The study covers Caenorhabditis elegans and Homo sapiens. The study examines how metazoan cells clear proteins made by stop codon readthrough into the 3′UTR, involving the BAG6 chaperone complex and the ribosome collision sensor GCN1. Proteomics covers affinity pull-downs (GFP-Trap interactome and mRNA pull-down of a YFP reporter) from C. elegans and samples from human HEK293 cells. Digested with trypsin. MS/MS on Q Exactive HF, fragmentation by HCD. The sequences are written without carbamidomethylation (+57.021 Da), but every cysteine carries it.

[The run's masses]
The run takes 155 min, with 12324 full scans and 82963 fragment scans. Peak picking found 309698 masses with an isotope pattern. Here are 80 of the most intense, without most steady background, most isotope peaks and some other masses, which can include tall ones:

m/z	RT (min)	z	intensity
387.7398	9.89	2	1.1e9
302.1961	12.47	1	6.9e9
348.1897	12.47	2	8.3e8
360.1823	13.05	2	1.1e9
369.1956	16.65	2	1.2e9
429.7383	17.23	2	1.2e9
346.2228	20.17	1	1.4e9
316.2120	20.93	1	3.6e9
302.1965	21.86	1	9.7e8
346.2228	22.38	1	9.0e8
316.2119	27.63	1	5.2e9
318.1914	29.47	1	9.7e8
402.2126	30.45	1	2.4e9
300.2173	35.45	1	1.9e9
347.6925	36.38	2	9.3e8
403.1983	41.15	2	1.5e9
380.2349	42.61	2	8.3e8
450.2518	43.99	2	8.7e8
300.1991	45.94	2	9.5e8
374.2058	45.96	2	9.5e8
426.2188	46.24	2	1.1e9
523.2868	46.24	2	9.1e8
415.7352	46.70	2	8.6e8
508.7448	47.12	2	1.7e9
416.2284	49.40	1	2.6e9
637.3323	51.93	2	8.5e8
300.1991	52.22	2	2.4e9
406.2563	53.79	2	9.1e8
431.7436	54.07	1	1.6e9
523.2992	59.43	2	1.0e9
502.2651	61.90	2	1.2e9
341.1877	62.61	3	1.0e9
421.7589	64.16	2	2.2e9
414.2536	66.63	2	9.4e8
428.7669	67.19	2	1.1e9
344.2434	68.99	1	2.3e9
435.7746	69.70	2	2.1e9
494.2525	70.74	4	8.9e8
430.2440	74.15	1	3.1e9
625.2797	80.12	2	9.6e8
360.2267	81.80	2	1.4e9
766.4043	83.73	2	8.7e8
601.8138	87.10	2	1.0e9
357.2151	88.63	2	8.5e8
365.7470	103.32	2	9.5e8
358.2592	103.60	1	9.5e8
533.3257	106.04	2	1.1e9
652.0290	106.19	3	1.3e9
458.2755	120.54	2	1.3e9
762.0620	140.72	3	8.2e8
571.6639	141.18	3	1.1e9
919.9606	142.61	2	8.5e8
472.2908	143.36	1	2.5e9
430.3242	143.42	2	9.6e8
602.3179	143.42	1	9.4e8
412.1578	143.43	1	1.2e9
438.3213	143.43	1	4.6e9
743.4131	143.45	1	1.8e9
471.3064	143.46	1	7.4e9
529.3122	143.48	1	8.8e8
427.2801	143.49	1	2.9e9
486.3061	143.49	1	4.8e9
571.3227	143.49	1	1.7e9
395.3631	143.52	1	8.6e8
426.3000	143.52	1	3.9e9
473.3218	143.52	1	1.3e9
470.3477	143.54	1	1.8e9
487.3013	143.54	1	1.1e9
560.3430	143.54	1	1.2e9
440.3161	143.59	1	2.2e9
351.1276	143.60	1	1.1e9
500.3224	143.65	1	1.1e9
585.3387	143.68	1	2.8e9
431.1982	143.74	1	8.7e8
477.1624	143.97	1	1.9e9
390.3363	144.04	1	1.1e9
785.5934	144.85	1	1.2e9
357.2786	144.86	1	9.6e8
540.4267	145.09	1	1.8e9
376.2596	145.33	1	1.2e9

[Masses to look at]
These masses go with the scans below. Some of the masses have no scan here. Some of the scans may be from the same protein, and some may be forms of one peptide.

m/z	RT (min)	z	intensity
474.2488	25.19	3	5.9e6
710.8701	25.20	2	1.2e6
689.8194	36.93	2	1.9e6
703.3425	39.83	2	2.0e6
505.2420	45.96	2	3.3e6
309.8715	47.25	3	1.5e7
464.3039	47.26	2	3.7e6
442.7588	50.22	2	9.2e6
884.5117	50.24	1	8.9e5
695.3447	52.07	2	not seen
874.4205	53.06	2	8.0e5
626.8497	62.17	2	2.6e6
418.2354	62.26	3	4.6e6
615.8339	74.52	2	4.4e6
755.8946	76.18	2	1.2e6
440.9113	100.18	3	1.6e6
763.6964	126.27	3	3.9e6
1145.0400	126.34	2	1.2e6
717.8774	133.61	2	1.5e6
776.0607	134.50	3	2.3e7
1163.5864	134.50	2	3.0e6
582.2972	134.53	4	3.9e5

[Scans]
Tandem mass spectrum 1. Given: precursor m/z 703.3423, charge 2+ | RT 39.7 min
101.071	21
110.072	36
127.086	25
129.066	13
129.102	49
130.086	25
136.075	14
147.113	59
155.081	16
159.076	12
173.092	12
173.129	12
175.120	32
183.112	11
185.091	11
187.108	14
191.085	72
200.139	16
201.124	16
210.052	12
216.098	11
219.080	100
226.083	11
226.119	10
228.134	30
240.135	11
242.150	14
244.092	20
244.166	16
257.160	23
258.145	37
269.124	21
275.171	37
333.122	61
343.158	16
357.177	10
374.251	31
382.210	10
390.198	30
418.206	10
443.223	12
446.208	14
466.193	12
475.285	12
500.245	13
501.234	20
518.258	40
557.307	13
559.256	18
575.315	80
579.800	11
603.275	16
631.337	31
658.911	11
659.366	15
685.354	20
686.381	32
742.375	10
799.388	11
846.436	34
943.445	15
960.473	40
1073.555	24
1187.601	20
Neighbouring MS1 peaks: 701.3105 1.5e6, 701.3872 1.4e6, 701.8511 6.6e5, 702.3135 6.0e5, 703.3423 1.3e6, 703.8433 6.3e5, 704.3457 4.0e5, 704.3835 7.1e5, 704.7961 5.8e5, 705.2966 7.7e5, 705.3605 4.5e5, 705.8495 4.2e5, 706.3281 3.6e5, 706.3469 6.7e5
First choice: M(ox)ANLNSQIQDQK (prob. 99%)
From: Dynactin subunit 1 (dnc-1, E2JKZ0)
Marked peaks:
147.113: y1
275.171: y2
390.198: y3
518.258: y4
631.337: y5
846.436: y7
960.473: y8
1073.555: y9
1187.601: y10
219.080: b2
333.122: b3
446.208: b4
129.102: y1-H2O
130.086: y1-NH3
257.160: y2-H2O
258.145: y2-NH3
500.245: y4-H2O
501.234: y4-NH3
742.375: y6-NH3
943.445: y8-NH3
155.081: b2-CH4SO
269.124: b3-CH4SO
382.210: b4-CH4SO
191.085: a2
200.139: int. NL-CO
216.098: int. SQ
228.134: int. NL
242.150: int. QI
244.092: int. QD
357.177: int. IQD
443.223: int. LNSQ
101.071: immonium Q

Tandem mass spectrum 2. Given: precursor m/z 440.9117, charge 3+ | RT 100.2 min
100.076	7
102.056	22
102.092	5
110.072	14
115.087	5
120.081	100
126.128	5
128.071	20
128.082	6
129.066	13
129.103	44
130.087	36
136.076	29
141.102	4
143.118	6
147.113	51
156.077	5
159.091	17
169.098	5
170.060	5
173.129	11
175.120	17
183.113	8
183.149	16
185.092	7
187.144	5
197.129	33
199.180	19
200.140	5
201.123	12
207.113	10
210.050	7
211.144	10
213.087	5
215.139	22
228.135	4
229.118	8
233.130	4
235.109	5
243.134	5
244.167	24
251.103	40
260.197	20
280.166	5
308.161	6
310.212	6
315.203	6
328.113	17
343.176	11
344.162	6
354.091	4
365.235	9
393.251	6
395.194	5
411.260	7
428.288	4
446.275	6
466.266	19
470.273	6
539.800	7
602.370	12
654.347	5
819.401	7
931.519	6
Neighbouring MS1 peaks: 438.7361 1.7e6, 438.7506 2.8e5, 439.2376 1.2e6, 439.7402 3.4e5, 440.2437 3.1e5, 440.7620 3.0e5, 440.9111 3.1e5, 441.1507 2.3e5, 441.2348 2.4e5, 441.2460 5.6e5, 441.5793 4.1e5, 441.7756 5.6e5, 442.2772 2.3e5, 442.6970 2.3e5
First choice: EIFSDARLELK (prob. 99%)
From: ENhancer of Uncoordination (enu-3.2, Q18507)
Marked peaks:
147.113: y1
260.197: y2
365.235: y6(2+)
931.519: y8
466.266: y8(2+)
539.800: y9(2+)
243.134: b2
819.401: b7
129.103: y1-H2O
130.087: y1-NH3
102.056: a1
215.139: a2
470.273: int. ARLE
120.081: immonium F

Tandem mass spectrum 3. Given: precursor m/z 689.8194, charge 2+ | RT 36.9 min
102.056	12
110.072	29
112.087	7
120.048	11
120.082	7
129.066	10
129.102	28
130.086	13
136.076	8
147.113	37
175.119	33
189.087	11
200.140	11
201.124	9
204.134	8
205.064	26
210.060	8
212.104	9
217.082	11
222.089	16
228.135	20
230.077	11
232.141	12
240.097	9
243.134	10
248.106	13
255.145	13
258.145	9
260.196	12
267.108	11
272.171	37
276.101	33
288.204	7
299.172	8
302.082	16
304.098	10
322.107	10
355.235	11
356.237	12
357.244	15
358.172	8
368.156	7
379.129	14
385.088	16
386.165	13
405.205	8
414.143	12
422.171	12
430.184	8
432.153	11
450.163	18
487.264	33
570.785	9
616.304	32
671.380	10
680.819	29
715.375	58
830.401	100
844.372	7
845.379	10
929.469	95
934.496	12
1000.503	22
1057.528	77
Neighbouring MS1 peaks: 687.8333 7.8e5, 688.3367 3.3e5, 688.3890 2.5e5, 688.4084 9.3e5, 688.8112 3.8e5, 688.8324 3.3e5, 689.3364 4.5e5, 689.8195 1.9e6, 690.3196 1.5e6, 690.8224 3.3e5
First choice: SSM(ox)GAVDVESQPR (prob. 99%)
From: Major facilitator superfamily (MFS) profile domain-containing protein (mct-6, O17328)
Marked peaks:
175.119: y1
272.171: y2
487.264: y4
616.304: y5
715.375: y6
830.401: y7
929.469: y8
1000.503: y9
1057.528: y10
322.107: b3
379.129: b4
450.163: b5
255.145: y2-NH3
304.098: b3-H2O
386.165: b5-CH4SO
432.153: b5-H2O
422.171: a5
680.819: p-H2O(2+)
129.066: int. GA
189.087: int. ES-CO
205.064: int. M(ox)G
217.082: int. ES
228.135: int. GAV
276.101: int. M(ox)GA
102.056: immonium E
112.087: immonium R-NH3

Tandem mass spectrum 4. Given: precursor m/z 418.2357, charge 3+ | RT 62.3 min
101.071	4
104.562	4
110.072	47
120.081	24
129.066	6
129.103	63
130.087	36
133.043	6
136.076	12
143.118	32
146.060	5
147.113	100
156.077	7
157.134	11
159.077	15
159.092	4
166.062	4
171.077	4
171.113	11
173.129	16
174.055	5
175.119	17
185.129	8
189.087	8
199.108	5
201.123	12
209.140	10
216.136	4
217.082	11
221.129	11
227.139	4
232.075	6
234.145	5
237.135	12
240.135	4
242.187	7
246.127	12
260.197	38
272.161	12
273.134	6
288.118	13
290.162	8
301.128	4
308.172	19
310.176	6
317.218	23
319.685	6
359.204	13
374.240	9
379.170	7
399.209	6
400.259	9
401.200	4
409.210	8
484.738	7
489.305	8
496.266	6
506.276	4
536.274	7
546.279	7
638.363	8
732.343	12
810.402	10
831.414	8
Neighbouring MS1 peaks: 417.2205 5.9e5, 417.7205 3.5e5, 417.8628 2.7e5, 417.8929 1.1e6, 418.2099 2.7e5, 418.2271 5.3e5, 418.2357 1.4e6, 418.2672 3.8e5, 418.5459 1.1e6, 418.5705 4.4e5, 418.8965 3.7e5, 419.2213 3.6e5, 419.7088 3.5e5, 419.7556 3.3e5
First choice: TDALLTPGSHIK (prob. 98%)
From: ENhancer of Uncoordination (enu-3.2, Q18507)
Marked peaks:
147.113: y1
260.197: y2
638.363: y6
319.685: y6(2+)
217.082: b2
288.118: b3
401.200: b4
129.103: y1-H2O
130.087: y1-NH3
242.187: y2-H2O
189.087: a2
379.170: int. PGSH
110.072: immonium H

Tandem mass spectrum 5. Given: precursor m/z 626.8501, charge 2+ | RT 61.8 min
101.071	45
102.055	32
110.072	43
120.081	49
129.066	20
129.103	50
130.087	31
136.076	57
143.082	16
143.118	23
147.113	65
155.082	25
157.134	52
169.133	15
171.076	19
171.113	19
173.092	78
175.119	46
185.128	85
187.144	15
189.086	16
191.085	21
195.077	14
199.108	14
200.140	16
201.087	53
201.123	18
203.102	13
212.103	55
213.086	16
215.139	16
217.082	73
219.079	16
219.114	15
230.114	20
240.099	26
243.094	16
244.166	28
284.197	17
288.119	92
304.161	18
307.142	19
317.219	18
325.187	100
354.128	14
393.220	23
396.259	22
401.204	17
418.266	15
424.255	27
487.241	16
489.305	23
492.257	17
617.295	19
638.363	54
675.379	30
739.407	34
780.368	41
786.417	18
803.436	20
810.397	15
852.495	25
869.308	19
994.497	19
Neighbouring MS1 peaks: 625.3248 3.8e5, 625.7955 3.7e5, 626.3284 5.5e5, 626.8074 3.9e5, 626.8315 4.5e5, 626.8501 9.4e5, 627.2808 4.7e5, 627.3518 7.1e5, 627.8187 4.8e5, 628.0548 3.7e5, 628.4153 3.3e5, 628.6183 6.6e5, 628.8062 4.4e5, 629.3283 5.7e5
The same neutral mass as scan 4, at another charge and at about the same time. Shared peaks include scan 4's b2, b3, b4, y1 and y6.
First choice: TDALLTPGSHIK (prob. 99%)
From: ENhancer of Uncoordination (enu-3.2, Q18507)
Marked peaks:
147.113: y1
638.363: y6
739.407: y7
852.495: y8
217.082: b2
288.119: b3
401.204: b4
129.103: y1-H2O
130.087: y1-NH3
189.086: a2
492.257: int. PGSHI
110.072: immonium H

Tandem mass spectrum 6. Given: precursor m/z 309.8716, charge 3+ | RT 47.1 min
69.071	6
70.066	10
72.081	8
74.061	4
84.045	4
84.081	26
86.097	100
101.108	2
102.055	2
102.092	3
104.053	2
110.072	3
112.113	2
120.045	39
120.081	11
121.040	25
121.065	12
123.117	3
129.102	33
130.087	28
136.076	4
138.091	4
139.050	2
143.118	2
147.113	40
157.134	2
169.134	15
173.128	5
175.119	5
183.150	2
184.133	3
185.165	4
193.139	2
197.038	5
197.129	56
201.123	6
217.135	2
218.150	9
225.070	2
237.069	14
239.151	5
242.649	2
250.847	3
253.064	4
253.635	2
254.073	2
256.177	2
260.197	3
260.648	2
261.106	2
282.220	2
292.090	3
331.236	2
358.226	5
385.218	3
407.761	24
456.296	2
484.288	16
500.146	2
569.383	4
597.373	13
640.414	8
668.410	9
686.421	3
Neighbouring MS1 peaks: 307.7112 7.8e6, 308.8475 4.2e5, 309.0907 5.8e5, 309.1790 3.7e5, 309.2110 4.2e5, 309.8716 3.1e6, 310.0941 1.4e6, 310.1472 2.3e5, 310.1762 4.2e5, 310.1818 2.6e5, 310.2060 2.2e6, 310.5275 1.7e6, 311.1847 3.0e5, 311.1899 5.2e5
First choice: IVRVELAK (prob. 99%)
From: Large ribosomal subunit protein eL14 (rpl-14, Q9XVE9)
Marked peaks:
147.113: y1
74.061: y1(2+)
218.150: y2
331.236: y3
358.226: y6(2+)
407.761: y7(2+)
597.373: b5
129.102: y1-H2O
130.087: y1-NH3
201.123: y2-NH3
185.165: a2
385.218: int. RVE
484.288: int. VRVE
72.081: immonium V
84.045: immonium E-H2O
84.081: immonium K-NH3
86.097: immonium L/I
101.108: immonium K
102.055: immonium E

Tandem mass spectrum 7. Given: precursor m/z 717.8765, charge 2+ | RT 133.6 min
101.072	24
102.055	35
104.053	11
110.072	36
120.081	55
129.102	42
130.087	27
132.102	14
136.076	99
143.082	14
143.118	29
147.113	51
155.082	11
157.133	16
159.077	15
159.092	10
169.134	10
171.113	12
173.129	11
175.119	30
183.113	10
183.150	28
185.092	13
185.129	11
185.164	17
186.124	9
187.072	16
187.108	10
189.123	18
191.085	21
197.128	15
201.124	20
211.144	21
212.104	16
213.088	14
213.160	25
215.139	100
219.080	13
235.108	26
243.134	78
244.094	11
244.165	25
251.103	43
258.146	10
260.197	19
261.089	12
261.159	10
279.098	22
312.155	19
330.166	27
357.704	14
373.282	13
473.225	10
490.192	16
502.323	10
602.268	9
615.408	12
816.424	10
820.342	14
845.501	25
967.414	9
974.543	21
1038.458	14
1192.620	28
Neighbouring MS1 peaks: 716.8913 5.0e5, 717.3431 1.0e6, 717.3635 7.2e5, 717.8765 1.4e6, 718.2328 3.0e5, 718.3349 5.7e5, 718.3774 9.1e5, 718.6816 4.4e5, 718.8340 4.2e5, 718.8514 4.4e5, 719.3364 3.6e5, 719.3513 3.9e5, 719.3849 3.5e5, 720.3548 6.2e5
First choice: LESMETELEILK (prob. 99%)
From: Dynactin subunit 1 (dnc-1, E2JKZ0)
Marked peaks:
147.113: y1
260.197: y2
373.282: y3
502.323: y4
615.408: y5
845.501: y7
974.543: y8
1192.620: y10
243.134: b2
330.166: b3
820.342: b7
129.102: y1-H2O
130.087: y1-NH3
312.155: b3-H2O
215.139: a2
473.225: int. ETEL
102.055: immonium E
104.053: immonium M

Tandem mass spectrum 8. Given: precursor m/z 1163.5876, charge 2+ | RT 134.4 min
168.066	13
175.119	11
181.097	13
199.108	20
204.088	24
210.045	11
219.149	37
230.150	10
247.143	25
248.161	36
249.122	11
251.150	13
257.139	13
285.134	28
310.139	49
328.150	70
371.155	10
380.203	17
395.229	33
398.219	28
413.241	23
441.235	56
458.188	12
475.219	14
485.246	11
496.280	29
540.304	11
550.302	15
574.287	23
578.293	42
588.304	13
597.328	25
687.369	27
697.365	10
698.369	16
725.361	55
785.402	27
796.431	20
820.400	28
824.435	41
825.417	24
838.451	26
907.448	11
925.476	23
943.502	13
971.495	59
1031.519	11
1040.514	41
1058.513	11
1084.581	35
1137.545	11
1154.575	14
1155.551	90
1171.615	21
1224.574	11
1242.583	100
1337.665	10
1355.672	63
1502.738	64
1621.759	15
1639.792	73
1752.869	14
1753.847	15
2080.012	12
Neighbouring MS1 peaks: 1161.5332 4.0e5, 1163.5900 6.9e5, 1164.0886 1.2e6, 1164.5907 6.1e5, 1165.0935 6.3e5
First choice: VFPTEIHFISPSGESTTTFTK (prob. 99%)
From: Up-regulated in Daf-2 domain-containing protein (pud-1.2, G5EET8)
Marked peaks:
248.161: y2
395.229: y3
496.280: y4
597.328: y5
698.369: y6
785.402: y7
1155.551: y11
1242.583: y12
1355.672: y13
1502.738: y14
1639.792: y15
820.400: y15(2+)
1752.869: y16
2080.012: y19
1040.514: y19(2+)
247.143: b2
574.287: b5
687.369: b6
824.435: b7
971.495: b8
1084.581: b9
1171.615: b10
230.150: y2-H2O
1137.545: y11-H2O
1224.574: y12-H2O
1031.519: y19-H2O(2+)
219.149: a2
796.431: a7
943.502: a8
1154.575: p-H2O(2+)
181.097: int. PT-H2O
199.108: int. PT
249.122: int. TF
251.150: int. IH
257.139: int. HF-CO
285.134: int. HF
310.139: int. PTE-H2O
328.150: int. PTE
371.155: int. PSGE
398.219: int. IHF
441.235: int. PTEI
458.188: int. PSGES
475.219: int. FPTE
578.293: int. PTEIH
725.361: int. PTEIHF

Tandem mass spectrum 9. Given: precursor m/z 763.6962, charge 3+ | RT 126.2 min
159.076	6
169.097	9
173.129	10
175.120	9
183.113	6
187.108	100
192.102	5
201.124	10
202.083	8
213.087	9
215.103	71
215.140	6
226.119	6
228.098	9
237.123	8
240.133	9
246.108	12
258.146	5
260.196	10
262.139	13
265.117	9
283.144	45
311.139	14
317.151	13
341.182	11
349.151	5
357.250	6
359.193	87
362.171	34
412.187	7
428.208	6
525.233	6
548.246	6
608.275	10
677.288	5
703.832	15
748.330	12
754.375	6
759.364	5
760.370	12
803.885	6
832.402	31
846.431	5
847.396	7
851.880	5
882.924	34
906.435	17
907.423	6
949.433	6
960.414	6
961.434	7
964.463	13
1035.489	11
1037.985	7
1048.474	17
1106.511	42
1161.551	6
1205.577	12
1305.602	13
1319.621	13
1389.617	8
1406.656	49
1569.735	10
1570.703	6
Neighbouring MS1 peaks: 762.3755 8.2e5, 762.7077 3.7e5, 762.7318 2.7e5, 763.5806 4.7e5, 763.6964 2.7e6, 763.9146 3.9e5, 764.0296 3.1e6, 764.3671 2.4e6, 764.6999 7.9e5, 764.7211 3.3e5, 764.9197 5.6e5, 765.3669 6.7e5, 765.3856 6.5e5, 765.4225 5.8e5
First choice: DVFYTGSISNVAEFREDPDK (prob. 99%)
From: Major facilitator superfamily (MFS) profile domain-containing protein (mct-6, O17328)
Marked peaks:
262.139: y2
359.193: y3
759.364: y6
906.435: y7
1035.489: y8
1106.511: y9
1205.577: y10
1319.621: y11
1406.656: y12
703.832: y12(2+)
760.370: y13(2+)
803.885: y14(2+)
832.402: y15(2+)
882.924: y16(2+)
964.463: y17(2+)
1037.985: y18(2+)
215.103: b2
362.171: b3
525.233: b4
341.182: y3-H2O
1389.617: y12-NH3
608.275: b5-H2O
187.108: a2
159.076: int. TG
173.129: int. SI-CO
183.113: int. SI-H2O
201.124: int. SI
202.083: int. SN
213.087: int. DP
228.098: int. TGS-H2O
237.123: int. YT-CO
240.133: int. GSI-H2O
246.108: int. TGS
258.146: int. GSI
265.117: int. YT
283.144: int. FY-CO
311.139: int. FY
412.187: int. FYT
548.246: int. FRED

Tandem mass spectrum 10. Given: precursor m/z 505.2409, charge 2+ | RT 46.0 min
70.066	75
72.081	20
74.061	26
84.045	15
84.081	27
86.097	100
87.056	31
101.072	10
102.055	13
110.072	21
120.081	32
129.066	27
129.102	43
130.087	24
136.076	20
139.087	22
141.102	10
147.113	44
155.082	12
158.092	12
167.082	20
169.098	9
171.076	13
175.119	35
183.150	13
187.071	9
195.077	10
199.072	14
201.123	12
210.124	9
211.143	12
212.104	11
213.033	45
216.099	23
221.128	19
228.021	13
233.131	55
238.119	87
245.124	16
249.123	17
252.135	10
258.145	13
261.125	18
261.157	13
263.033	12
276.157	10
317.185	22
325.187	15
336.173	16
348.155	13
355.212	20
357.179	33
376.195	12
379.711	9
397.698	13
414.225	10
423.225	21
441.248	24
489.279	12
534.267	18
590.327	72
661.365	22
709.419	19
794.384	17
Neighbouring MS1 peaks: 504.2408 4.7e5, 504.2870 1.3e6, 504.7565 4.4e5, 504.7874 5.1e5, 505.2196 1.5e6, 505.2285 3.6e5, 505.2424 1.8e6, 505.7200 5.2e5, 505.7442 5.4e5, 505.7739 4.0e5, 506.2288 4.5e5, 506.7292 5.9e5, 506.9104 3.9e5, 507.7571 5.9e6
First choice: TNPYSWNK (prob. 95%)
From: Serine carboxypeptidase ctsa-1.2 (ctsa-1.2, P52715)
Marked peaks:
147.113: y1
261.157: y2
534.267: y4
794.384: y6
397.698: y6(2+)
216.099: b2
129.102: y1-H2O
130.087: y1-NH3
199.072: b2-NH3
74.061: a1
70.066: immonium P
84.081: immonium K-NH3
87.056: immonium N
136.076: immonium Y

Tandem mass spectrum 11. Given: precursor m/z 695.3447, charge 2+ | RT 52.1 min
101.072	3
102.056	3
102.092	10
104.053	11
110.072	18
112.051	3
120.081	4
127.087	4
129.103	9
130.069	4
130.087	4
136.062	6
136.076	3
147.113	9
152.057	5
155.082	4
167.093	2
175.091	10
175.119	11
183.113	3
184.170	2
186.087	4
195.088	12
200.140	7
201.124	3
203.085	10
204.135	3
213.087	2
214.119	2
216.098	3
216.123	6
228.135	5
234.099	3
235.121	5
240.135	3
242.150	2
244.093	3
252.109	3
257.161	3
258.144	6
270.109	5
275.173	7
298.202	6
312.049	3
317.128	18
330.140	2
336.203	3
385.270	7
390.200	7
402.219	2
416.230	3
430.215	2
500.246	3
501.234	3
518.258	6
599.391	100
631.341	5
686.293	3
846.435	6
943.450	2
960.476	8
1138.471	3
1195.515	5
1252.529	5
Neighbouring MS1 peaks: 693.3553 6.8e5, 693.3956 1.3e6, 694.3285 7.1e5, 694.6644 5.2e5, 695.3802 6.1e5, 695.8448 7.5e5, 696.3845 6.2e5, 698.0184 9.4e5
Relative to scan 1, the neutral mass is about 16.00 Da lighter. The peaks in common include scan 1's y1, y2, y3, y4, y5, y7 and y8. Shifted by that mass: that scan's b2 to 203.085, b3 to 317.128, b4 to 430.215.
First choice: MANLNSQIQDQK (prob. 99%)
From: Dynactin subunit 1 (dnc-1, E2JKZ0)
Marked peaks:
147.113: y1
275.173: y2
390.200: y3
518.258: y4
631.341: y5
846.435: y7
960.476: y8
203.085: b2
317.128: b3
430.215: b4
129.103: y1-H2O
130.087: y1-NH3
257.161: y2-H2O
258.144: y2-NH3
500.246: y4-H2O
501.234: y4-NH3
943.450: y8-NH3
175.091: a2
402.219: a4
330.140: int. NSQ
101.072: immonium Q
104.053: immonium M

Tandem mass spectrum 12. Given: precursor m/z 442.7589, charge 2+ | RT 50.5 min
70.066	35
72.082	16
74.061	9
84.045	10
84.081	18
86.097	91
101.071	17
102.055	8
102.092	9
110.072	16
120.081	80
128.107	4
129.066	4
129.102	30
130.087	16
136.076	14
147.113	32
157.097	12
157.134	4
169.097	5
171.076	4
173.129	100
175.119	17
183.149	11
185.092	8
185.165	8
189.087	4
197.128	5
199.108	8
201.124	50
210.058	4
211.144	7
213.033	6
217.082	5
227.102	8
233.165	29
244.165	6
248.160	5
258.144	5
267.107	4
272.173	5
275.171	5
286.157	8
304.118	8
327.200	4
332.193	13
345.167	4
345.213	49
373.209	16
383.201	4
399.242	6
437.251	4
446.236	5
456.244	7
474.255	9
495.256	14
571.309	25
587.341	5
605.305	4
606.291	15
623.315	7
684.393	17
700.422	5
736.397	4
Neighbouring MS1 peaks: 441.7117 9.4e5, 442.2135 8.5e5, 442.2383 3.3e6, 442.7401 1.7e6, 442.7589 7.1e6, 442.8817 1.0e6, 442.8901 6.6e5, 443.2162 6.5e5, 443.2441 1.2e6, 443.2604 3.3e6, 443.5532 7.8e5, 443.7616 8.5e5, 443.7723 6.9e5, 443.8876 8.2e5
First choice: TVLPEPTK (prob. 98%)
From: ENhancer of Uncoordination (enu-3.2, Q18507)
Marked peaks:
147.113: y1
248.160: y2
345.213: y3
474.255: y4
571.309: y5
286.157: y5(2+)
684.393: y6
201.124: b2
129.102: y1-H2O
130.087: y1-NH3
327.200: y3-H2O
456.244: y4-H2O
74.061: a1
173.129: a2
183.149: int. LP-CO
199.108: int. PT
211.144: int. LP
227.102: int. PE
70.066: immonium P
72.082: immonium V
84.045: immonium E-H2O
84.081: immonium K-NH3
86.097: immonium L/I
102.055: immonium E

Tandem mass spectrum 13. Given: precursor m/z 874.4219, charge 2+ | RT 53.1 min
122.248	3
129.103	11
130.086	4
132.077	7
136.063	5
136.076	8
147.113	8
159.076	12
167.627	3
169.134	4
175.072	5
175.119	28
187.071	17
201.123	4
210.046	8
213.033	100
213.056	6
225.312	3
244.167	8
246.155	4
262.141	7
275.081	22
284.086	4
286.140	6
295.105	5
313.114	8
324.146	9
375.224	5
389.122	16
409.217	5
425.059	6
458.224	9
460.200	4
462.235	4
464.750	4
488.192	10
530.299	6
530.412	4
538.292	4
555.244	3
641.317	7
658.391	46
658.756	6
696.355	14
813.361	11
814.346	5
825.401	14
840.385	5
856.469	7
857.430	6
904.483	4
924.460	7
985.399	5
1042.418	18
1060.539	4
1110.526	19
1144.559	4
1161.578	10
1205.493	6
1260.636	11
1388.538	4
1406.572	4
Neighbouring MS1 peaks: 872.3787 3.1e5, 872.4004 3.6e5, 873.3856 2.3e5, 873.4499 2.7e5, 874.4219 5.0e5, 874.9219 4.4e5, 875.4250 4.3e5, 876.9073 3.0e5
First choice: unassigned

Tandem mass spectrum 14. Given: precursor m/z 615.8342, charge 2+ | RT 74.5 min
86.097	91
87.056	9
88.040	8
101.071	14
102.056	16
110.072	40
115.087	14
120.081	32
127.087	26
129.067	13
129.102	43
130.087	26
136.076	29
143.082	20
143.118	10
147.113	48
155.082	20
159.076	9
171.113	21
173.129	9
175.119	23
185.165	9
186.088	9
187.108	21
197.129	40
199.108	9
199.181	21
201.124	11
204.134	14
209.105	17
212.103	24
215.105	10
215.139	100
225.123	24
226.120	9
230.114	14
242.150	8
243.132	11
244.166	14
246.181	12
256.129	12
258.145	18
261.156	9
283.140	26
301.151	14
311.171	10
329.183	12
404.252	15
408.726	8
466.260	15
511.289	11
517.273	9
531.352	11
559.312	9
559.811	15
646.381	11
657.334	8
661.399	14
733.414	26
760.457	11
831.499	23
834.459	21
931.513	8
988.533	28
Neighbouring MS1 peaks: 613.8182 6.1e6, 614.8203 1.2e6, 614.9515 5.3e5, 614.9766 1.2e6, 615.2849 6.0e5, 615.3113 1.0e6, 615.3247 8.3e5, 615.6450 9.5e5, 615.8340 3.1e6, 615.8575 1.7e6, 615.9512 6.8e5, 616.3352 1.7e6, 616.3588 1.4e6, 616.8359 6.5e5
First choice: EIGPTSDATLVK (prob. 99%)
From: Ubiquitin carboxyl-terminal hydrolase (ubh-1, Q9UAV3)
Marked peaks:
147.113: y1
246.181: y2
531.352: y5
646.381: y6
733.414: y7
834.459: y8
931.513: y9
466.260: y9(2+)
988.533: y10
243.132: b2
129.102: y1-H2O
130.087: y1-NH3
408.726: y8-H2O(2+)
225.123: b2-H2O
102.056: a1
215.139: a2
256.129: int. GPT
86.097: immonium L/I
88.040: immonium D

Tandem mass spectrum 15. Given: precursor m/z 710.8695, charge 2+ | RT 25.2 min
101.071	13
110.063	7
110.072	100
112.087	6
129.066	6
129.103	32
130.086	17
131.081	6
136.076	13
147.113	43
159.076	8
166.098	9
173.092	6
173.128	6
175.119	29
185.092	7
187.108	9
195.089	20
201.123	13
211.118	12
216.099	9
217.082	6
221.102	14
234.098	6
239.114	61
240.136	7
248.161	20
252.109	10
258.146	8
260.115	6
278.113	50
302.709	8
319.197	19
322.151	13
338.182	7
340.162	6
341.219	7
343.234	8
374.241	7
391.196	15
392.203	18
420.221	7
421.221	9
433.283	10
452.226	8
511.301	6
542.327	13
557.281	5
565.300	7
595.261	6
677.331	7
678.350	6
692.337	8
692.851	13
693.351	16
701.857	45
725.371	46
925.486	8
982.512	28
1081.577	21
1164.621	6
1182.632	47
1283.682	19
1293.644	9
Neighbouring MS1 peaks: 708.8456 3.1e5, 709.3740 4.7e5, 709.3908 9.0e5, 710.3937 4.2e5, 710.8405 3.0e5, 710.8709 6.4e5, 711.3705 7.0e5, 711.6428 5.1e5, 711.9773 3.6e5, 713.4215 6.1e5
First choice: HTTVGSIPAHSTGR (prob. 99%)
From: Major facilitator superfamily (MFS) profile domain-containing protein (mct-6, O17328)
Marked peaks:
175.119: y1
420.221: y4
557.281: y5
725.371: y7
925.486: y9
982.512: y10
1081.577: y11
1182.632: y12
1283.682: y13
239.114: b2
340.162: b3
1164.621: y12-H2O
221.102: b2-H2O
322.151: b3-H2O
421.221: b4-H2O
211.118: a2
131.081: int. TG-CO
159.076: int. TG
173.128: int. TV-CO
201.123: int. TV
240.136: int. TVG-H2O
258.146: int. TVG
110.072: immonium H
112.087: immonium R-NH3

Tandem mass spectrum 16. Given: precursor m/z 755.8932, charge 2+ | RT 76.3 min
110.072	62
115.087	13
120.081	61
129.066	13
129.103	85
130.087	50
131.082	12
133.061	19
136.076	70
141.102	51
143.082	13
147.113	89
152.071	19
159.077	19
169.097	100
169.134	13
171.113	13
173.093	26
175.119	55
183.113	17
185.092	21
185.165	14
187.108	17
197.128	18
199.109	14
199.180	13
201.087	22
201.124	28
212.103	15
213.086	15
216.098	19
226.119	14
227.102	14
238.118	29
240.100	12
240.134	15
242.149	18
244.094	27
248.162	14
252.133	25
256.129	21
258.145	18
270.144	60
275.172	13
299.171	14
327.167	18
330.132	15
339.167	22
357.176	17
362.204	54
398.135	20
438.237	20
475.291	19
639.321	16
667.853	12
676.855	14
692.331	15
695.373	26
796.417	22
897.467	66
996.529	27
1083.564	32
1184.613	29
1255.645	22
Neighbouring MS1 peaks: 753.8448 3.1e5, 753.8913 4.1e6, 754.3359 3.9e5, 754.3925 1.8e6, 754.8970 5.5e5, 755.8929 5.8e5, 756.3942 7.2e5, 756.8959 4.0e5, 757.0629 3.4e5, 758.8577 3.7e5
First choice: ASPATSVTTGYLSQK (prob. 99%)
From: Prolyl Carboxy Peptidase like (pcp-4, Q9GRV9)
Marked peaks:
147.113: y1
275.172: y2
362.204: y3
475.291: y4
695.373: y6
796.417: y7
897.467: y8
996.529: y9
1083.564: y10
1184.613: y11
1255.645: y12
676.855: y13(2+)
159.077: b2
256.129: b3
327.167: b4
129.103: y1-H2O
130.087: y1-NH3
258.145: y2-NH3
667.853: y13-H2O(2+)
238.118: b3-H2O
131.082: a2
299.171: a4
252.133: int. PAT-H2O
270.144: int. PAT
357.176: int. SPAT
136.076: immonium Y

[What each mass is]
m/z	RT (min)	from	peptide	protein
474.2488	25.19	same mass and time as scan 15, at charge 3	HTTVGSIPAHSTGR	mct-6
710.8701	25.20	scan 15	HTTVGSIPAHSTGR	mct-6
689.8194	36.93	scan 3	SSM(ox)GAVDVESQPR	mct-6
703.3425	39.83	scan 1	M(ox)ANLNSQIQDQK	dnc-1
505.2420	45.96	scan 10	TNPYSWNK	ctsa-1.2
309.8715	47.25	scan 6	IVRVELAK	rpl-14
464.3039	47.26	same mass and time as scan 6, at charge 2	IVRVELAK	rpl-14
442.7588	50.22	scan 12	TVLPEPTK	enu-3.2
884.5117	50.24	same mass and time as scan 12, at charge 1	TVLPEPTK	enu-3.2
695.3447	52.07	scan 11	MANLNSQIQDQK	dnc-1
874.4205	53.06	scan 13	unlabelled	-
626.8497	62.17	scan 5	TDALLTPGSHIK	enu-3.2
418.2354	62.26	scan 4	TDALLTPGSHIK	enu-3.2
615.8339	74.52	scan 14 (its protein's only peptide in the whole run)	EIGPTSDATLVK	ubh-1 (rests on one peptide)
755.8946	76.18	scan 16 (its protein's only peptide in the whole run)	ASPATSVTTGYLSQK	pcp-4 (rests on one peptide)
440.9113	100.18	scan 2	EIFSDARLELK	enu-3.2
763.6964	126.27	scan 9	DVFYTGSISNVAEFREDPDK	mct-6
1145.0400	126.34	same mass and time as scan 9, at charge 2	DVFYTGSISNVAEFREDPDK	mct-6
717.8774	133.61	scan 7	LESMETELEILK	dnc-1
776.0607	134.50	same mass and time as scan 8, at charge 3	VFPTEIHFISPSGESTTTFTK	pud-1.2
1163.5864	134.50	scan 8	VFPTEIHFISPSGESTTTFTK	pud-1.2
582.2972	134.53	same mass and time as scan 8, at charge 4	VFPTEIHFISPSGESTTTFTK	pud-1.2

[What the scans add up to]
- Scans 1, 7 and 11: 2 peptides of Dynactin subunit 1 (dnc-1, E2JKZ0). These scans cover residues 434-445 and 627-638 of its 1351 residues.
- Scans 2, 4, 5 and 12: 3 peptides of ENhancer of Uncoordination (enu-3.2, Q18507). These scans cover residues 314-324, 348-355 and 360-371 of its 462 residues.
- Scans 3, 9 and 15: 3 peptides of Major facilitator superfamily (MFS) profile domain-containing protein (mct-6, O17328). These scans cover residues 266-278, 296-315 and 326-339 of its 594 residues.